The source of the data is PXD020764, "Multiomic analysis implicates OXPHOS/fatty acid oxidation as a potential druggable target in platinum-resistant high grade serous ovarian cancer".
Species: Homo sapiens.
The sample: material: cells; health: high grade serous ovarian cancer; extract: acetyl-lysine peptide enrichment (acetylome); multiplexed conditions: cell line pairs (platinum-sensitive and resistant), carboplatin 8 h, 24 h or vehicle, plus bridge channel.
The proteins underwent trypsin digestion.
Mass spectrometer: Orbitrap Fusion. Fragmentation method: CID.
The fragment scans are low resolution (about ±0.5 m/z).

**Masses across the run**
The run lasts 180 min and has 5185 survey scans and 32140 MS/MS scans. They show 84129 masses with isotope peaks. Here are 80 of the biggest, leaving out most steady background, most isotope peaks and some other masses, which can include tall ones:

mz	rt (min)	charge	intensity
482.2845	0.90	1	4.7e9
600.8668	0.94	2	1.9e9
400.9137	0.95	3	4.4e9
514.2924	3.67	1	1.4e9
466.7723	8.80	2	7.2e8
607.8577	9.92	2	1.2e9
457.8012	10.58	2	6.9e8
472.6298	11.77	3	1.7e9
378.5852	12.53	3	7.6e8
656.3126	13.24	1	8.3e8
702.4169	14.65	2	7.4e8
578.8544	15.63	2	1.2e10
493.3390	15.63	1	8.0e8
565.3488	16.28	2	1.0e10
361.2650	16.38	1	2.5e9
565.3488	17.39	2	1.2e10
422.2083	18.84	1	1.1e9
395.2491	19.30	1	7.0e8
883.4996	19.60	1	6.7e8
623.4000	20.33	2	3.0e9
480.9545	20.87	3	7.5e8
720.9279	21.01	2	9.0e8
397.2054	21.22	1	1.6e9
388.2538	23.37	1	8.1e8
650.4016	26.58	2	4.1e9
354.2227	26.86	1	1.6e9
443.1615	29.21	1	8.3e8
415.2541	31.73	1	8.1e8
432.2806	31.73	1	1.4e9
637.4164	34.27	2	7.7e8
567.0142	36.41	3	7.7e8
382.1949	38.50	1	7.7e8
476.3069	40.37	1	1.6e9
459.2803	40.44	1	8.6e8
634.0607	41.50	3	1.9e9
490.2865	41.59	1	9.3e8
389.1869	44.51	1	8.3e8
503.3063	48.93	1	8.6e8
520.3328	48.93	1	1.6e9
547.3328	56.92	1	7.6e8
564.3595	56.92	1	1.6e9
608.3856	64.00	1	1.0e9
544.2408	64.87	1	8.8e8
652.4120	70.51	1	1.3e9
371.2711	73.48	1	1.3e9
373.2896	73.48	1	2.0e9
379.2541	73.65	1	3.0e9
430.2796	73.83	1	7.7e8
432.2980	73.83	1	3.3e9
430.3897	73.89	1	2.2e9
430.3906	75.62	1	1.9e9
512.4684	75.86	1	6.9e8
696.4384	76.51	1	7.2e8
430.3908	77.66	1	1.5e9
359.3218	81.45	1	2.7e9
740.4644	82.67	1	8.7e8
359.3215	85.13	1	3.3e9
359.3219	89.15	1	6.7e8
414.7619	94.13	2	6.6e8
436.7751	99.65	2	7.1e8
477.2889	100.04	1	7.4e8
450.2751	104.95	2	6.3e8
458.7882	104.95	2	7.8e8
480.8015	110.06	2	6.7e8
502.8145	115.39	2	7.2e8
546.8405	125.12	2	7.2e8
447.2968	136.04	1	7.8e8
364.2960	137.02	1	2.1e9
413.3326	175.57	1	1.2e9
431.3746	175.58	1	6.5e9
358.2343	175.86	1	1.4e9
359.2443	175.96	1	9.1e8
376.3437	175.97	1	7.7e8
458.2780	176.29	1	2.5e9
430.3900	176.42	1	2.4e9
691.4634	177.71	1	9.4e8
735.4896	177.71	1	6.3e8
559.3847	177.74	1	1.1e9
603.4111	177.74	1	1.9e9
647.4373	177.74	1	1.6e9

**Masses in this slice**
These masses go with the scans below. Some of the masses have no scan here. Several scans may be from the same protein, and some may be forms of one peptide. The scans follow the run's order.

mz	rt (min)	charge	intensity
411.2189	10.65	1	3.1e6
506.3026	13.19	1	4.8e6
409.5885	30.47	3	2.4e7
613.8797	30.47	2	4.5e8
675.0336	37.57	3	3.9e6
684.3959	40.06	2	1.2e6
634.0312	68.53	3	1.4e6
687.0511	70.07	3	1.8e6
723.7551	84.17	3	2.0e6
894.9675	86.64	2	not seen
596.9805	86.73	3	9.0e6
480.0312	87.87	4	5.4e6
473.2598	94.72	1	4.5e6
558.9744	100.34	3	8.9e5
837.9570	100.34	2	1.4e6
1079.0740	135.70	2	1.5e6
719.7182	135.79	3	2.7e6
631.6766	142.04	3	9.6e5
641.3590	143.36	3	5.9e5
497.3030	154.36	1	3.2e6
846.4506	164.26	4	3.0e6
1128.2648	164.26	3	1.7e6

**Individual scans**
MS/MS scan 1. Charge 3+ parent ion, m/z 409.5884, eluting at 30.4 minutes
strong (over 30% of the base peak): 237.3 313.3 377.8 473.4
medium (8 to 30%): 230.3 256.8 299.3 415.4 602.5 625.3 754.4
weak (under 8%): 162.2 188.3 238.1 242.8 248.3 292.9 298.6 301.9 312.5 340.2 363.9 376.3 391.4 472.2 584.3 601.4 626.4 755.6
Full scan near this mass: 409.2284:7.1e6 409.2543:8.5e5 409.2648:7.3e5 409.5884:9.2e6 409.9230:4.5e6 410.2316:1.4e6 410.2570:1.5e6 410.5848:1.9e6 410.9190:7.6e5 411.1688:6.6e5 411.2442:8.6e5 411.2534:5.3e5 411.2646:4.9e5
Suggested sequence: (tmt)-GQPLEPK(tmt)
Match confidence: secure
Other candidates: none found
Identified fragments:
473.4,y2
377.8,b5++
237.3,y2++
313.3,b4++
754.4,b5
602.5,y3
415.4,b2
256.8,b3++
625.3,b4
376.3,y1
755.6,b5 iso1
301.9,y3++
584.3,y3-H2O
626.4,b4 iso1

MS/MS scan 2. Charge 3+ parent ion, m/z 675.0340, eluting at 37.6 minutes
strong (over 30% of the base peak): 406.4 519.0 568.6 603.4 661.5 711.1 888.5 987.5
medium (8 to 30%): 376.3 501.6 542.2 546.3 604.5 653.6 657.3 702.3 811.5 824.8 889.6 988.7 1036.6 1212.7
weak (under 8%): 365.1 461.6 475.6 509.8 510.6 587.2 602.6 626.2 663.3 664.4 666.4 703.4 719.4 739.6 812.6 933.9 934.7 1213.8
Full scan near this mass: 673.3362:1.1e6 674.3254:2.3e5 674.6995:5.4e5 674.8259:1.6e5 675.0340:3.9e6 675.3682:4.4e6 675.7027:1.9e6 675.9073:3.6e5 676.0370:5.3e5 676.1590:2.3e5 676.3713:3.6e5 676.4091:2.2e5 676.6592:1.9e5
Suggested sequence: (tmt)-DLEDGEVPQHAGK(ac)K(tmt)
Match confidence: secure
Other candidates: none found
Identified fragments:
519.0,y7++
987.5,b7
603.4,y3
568.6,y8++
661.5,y10++
888.5,b6
406.4,y5++
711.1,b11++
702.3,b4
988.7,b7 iso1
376.3,y1
604.5,y3 iso1
889.6,b6 iso1
811.5,y5
824.8,b13++
1212.7,b9
546.3,y2
1036.6,y7
739.6,b12++
1213.8,b9 iso1
703.4,b4 iso1
812.6,y5 iso1
666.4,b10-H2O++
509.8,y7-H2O++

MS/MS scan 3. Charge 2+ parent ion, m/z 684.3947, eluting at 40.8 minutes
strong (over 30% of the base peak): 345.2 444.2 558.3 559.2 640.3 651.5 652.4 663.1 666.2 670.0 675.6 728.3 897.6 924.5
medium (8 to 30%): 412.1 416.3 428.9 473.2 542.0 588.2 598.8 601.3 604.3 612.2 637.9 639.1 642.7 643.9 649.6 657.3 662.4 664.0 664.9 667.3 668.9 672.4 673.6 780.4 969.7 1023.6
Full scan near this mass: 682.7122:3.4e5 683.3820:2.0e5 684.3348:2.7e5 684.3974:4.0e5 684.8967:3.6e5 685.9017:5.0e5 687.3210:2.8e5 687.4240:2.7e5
Suggested sequence: (tmt)-DVPVPTNAK(ac)R
Match confidence: probable
Other candidates: none found
Identified fragments:
924.5,y8
345.2,y2 or b1
640.3,b4
444.2,b2
675.6,prec-H2O++
728.3,y6
1023.6,y9 or b8
416.3,y3 or a2
612.2,a4

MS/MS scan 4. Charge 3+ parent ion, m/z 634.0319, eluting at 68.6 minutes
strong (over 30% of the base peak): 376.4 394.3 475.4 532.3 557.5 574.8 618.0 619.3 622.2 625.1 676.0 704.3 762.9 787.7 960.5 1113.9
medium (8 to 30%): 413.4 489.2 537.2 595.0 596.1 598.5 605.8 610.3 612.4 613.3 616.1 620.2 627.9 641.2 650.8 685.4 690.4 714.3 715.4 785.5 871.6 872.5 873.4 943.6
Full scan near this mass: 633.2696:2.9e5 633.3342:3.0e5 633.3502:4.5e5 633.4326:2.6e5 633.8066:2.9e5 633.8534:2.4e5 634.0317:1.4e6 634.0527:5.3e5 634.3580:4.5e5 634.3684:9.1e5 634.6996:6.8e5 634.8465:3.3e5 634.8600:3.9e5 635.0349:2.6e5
Suggested sequence: (tmt)-EDLQLDK(ac)PASGVK(tmt)
Match confidence: secure
Other candidates: none found
Identified fragments:
762.9,b12++
376.4,y1
394.3,y6++
557.5,b7++
787.7,y6
532.3,y3
619.3,y4
475.4,y2
676.0,b10-H2O++
605.8,b8++
715.4,b4
537.2,y8++
943.6,b6
690.4,y5
641.2,b9++
620.2,y4 iso1
714.3,y11++

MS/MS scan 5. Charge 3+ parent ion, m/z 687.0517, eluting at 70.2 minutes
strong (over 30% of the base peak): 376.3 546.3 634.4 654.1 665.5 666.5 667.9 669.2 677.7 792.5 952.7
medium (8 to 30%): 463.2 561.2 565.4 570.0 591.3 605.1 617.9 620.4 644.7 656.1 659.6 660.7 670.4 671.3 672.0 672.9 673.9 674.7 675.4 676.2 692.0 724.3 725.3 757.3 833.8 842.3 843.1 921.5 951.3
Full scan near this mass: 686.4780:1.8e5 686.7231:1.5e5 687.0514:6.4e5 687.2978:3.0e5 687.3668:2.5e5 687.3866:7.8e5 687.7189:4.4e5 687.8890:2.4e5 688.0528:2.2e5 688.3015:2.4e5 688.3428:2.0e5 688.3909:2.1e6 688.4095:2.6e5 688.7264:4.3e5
Suggested sequence: (tmt)-RPLPATSWEDMK(ac)K(tmt)
Match confidence: secure
Other candidates: none found
Identified fragments:
634.4,b9++
677.7,y3
376.3,y1
792.5,y4
952.7,b7
546.3,y2
757.3,b11++
570.0,b8++
921.5,y5
692.0,b10++

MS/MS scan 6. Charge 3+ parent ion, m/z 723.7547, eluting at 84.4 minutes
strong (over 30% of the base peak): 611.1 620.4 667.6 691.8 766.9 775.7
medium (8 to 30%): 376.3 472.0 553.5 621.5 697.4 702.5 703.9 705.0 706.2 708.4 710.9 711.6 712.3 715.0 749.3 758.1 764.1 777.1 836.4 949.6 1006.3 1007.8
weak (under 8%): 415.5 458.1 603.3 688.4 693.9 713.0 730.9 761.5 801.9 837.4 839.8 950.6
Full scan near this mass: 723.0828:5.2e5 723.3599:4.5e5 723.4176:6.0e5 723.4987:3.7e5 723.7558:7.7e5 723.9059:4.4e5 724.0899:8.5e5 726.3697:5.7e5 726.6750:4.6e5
Suggested sequence: (tmt)-NLYESIK(tmt)NEPFK(tmt)
Match confidence: secure
Other candidates: none found
Identified fragments:
611.1,y6++
775.7,y9++ or b9++
620.4,y3 or b3
667.6,y7++
836.4,b5
710.9,y8++ or b8++
376.3,y1
949.6,b6
749.3,b4 or y4
837.4,b5 iso1
950.6,b6 iso1

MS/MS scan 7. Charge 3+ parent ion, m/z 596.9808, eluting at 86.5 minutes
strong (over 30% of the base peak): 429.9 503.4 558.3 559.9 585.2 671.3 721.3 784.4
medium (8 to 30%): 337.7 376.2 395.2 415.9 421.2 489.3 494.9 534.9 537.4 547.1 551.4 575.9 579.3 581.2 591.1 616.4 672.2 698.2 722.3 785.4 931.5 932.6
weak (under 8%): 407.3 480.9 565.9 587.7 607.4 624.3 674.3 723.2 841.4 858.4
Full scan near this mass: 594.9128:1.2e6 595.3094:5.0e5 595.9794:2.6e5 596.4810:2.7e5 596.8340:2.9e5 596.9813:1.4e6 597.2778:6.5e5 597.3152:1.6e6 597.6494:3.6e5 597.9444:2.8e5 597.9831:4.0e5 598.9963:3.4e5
Suggested sequence: (tmt)-DVYNHFLLYYGR
Match confidence: secure
Other candidates: none found
Identified fragments:
429.9,b5++
503.4,b6++
784.4,y6
559.9,b7++
671.3,y5
721.3,b4
558.3,y4
931.5,y7
616.4,b8++
785.4,y6 iso1
698.2,b9++
534.9,y8++
672.2,y5 iso1
579.3,a3
395.2,y3
591.1,prec-H2O+++
722.3,b4 iso1
932.6,y7 iso1
841.4,b5-NH3
858.4,b5
607.4,b3

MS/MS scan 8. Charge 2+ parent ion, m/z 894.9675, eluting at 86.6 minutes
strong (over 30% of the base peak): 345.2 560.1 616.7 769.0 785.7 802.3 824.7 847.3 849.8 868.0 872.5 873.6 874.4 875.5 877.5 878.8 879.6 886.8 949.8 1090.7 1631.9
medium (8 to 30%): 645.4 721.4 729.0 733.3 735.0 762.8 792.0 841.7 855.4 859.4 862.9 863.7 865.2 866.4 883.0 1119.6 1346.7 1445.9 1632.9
The same neutral mass as scan 7, in a different charge state and at about the same time. Recurring here: scan 7's b4, b7++ and b8++.
Suggested sequence: (tmt)-DVYNHFLLYYGR
Match confidence: probable
Other candidates: none found
Identified fragments:
886.8,prec-NH3++
560.1,b7++
616.7,b8++
345.2,b1
721.4,b4

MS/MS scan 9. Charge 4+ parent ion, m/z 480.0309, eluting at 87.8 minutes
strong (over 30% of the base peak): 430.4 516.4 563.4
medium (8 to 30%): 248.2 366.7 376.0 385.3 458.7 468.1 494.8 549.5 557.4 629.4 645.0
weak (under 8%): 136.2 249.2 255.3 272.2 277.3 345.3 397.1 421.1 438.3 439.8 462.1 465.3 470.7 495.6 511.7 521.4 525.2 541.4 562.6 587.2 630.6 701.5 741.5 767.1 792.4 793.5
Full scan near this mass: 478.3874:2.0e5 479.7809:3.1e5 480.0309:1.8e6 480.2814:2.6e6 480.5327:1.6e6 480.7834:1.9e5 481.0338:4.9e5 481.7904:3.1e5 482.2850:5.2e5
Suggested sequence: unknown

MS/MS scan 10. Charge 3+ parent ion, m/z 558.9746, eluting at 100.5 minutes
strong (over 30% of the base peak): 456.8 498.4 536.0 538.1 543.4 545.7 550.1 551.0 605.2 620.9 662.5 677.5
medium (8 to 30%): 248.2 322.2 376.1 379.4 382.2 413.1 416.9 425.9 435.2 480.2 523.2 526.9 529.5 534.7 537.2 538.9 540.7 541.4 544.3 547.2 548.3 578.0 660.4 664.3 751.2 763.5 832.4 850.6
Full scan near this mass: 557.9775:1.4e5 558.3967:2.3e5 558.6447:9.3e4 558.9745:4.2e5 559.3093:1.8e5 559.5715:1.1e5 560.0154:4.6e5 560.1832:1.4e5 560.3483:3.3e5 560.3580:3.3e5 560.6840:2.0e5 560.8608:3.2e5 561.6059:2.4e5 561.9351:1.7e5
Suggested sequence: (tmt)-LSAYVSYGGLLM(ox)R
Match confidence: secure
Other candidates: none found
Identified fragments:
498.4,b7-H2O++
536.0,b8++
605.2,y5
620.9,b10++
456.8,y8++
677.5,b11++
548.3,y4
763.5,b5
526.9,b8-H2O++
435.2,y3
664.3,b4
416.9,b6-H2O++
832.4,b6-H2O
425.9,b6++
751.2,b12++
850.6,b6
322.2,y2
413.1,y7++

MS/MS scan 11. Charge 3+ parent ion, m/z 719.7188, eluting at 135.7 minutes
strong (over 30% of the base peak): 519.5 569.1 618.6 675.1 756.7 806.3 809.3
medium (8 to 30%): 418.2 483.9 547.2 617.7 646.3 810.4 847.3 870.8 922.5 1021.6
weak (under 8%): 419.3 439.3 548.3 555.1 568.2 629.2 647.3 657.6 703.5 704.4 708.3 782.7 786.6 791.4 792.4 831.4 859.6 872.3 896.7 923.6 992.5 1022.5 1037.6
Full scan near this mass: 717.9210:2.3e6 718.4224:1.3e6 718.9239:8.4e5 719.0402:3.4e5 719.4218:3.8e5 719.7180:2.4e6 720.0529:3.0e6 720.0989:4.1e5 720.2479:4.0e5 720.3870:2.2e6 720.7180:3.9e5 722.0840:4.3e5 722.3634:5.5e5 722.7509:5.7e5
Suggested sequence: (tmt)-GSTTATFAAVVLYVENER
Match confidence: secure
Other candidates: none found
Identified fragments:
618.6,b11++
675.1,b12++
569.1,b10++
756.7,b13++
806.3,b14++
809.3,y6
519.5,b9++
646.3,y5
547.2,y4
418.2,y3
922.5,y7
870.8,b15++
483.9,b8++
810.4,y6 iso1
1021.6,y8
923.6,y7 iso1
1022.5,y8 iso1
419.3,y3 iso1
1037.6,b9

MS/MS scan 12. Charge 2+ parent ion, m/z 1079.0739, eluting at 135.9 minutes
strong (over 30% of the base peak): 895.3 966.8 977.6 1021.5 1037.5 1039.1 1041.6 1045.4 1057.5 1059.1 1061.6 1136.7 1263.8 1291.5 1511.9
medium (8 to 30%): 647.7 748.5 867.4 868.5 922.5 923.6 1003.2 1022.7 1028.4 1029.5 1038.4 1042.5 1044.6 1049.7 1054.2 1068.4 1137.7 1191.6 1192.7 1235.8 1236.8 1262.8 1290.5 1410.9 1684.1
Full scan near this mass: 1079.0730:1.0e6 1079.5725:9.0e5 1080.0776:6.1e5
Same neutral mass as scan 11, at another charge and at about the same time. Shared peaks include scan 11's b9, y7 and y8.
Suggested sequence: (tmt)-GSTTATFAAVVLYVENER
Match confidence: probable
Other candidates: none found
Identified fragments:
1037.5,b9
1511.9,b13
1021.5,y8
1136.7,b10
895.3,b7
1038.4,b9 iso1
922.5,y7
748.5,b6
1137.7,b10 iso1
1022.7,y8 iso1
867.4,a7
1235.8,b11
1262.8,y11
1236.8,b11 iso1
1191.6,y10

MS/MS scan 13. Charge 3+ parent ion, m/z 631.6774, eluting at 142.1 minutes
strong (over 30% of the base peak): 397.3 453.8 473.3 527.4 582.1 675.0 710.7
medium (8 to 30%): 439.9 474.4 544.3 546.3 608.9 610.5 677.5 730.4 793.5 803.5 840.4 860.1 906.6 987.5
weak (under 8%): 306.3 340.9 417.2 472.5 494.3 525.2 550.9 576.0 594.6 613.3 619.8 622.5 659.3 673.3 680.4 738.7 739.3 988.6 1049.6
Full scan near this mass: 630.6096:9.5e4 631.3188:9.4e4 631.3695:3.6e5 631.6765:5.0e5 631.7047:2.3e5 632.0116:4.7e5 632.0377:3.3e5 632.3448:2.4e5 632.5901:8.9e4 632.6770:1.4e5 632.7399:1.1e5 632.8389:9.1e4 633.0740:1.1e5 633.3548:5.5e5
Suggested sequence: (tmt)-HIAELIFYMEELR
Match confidence: secure
Other candidates: none found
Identified fragments:
527.4,b7++
453.8,b6++
397.3,b5++
608.9,b8++
987.5,y7
677.5,y5
840.4,y6
803.5,b11++
860.1,b12++
546.3,y4
793.5,b5
730.4,b10-H2O++ or b10-NH3++
906.6,b6
494.3,y7++
340.9,b4++
659.3,y5-H2O
550.9,y8++
417.2,y3
680.4,b4
988.6,y7 iso1

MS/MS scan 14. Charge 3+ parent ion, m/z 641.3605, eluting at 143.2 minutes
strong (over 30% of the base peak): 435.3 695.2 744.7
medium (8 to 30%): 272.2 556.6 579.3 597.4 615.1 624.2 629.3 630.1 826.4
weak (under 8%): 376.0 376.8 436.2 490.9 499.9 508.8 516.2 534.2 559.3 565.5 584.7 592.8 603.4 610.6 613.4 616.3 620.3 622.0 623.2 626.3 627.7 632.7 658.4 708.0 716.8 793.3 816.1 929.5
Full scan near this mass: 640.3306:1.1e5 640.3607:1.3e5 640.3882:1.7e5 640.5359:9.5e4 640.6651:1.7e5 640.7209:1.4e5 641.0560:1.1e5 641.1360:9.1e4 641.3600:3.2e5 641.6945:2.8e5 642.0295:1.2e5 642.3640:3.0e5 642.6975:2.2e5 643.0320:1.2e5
Suggested sequence: (tmt)-SLSDALISLQMVYPR
Match confidence: probable
Other candidates: none found
Identified fragments:
744.7,b12++
695.2,b11++
435.3,y3
826.4,b13++
556.6,b9-H2O++
629.3,b10++
272.2,y2
499.9,b8-H2O++
436.2,y3 iso1
793.3,y6
929.5,b7
565.5,b9++
620.3,b10-H2O++
508.8,b8++

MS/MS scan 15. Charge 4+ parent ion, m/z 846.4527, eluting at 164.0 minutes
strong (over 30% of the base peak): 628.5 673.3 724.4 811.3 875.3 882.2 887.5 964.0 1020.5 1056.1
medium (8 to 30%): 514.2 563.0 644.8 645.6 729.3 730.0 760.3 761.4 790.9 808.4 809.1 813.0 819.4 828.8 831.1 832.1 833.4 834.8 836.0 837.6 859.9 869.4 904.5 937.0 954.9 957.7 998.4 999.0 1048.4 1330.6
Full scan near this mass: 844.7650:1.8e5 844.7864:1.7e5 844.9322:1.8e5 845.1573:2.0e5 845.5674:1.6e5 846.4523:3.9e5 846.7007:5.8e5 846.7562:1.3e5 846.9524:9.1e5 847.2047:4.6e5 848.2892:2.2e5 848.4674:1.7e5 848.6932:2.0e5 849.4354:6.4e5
Suggested sequence: (tmt)-IC(cam)GLSPTTTLAIYFEVVNQHNAPIPQGGR
Match confidence: probable
Other candidates: none found
Identified fragments:
964.0,y17++
673.3,b4
1020.5,y18++
882.2,y16++
724.4,y7
875.3,y24+++ or b14-H2O++
644.8,y12++
760.3,b5
1048.4,b17++
514.2,y5
808.4,y15++
1330.6,b22++
999.0,b16++
761.4,b5 iso1

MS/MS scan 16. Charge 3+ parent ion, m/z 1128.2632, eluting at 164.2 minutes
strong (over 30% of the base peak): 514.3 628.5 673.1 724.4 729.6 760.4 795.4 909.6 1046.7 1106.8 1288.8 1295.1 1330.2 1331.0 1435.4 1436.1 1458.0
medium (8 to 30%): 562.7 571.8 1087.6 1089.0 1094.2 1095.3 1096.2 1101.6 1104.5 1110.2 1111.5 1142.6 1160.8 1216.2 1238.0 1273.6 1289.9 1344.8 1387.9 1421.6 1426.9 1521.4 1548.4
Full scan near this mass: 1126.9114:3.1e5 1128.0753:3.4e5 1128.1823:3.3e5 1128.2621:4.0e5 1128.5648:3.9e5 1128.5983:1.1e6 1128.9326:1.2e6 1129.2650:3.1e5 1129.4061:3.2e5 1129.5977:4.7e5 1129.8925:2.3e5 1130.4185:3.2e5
Same neutral mass as scan 15, at another charge and at about the same time. Recurring here: scan 15's b5, b22++, y5 and y7.
Suggested sequence: (tmt)-IC(cam)GLSPTTTLAIYFEVVNQHNAPIPQGGR
Match confidence: probable
Other candidates: none found
Identified fragments:
1435.4,b24++
514.3,y5
724.4,y7
1295.1,b21++
1046.7,y10
760.4,b5
1288.8,y12
795.4,y8
909.6,y9
1330.2,b22++
1458.0,b12
1289.9,y12 iso1
1387.9,y13
1344.8,b11
1238.0,b20++
1096.2,b18-H2O++
1160.8,b9
1142.6,b9-H2O
1273.6,b10

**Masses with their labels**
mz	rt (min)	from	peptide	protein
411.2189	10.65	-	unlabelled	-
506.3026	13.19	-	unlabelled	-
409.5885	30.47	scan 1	(tmt)-GQPLEPK(tmt)	-
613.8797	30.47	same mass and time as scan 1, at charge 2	(tmt)-GQPLEPK(tmt)	-
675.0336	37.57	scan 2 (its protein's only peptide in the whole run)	(tmt)-DLEDGEVPQHAGK(ac)K(tmt)	BRD3 (rests on one peptide)
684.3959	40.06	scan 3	(tmt)-DVPVPTNAK(ac)R	TASOR2
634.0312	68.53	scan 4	(tmt)-EDLQLDK(ac)PASGVK(tmt)	GTF2I
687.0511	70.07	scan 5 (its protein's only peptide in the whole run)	(tmt)-RPLPATSWEDMK(ac)K(tmt)	ZCCHC9 (rests on one peptide)
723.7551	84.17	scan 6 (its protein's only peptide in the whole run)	(tmt)-NLYESIK(tmt)NEPFK(tmt)	CYTH1 (or a close relative) (rests on one peptide)
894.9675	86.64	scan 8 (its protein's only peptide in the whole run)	(tmt)-DVYNHFLLYYGR	SUPT6H (rests on one peptide)
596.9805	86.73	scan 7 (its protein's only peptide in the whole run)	(tmt)-DVYNHFLLYYGR	SUPT6H (rests on one peptide)
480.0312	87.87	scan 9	unlabelled	-
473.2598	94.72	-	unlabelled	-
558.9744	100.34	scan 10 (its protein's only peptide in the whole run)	(tmt)-LSAYVSYGGLLM(ox)R	POLR2H (rests on one peptide)
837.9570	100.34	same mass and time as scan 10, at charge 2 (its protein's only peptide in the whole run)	(tmt)-LSAYVSYGGLLM(ox)R	POLR2H (rests on one peptide)
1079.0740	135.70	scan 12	(tmt)-GSTTATFAAVVLYVENER	G6PD
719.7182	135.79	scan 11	(tmt)-GSTTATFAAVVLYVENER	G6PD
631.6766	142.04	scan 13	(tmt)-HIAELIFYMEELR	NCKAP1
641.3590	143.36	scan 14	(tmt)-SLSDALISLQMVYPR	NCKAP1
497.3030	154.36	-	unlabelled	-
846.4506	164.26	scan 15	(tmt)-IC(cam)GLSPTTTLAIYFEVVNQHNAPIPQGGR	SEC23A
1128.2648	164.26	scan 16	(tmt)-IC(cam)GLSPTTTLAIYFEVVNQHNAPIPQGGR	SEC23A

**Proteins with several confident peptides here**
- Scans 13 and 14: 2 peptides of Nck-associated protein 1 (NCKAP1, Q9Y2A7). These scans cover residues 202-216 and 404-416 of its 1128 residues.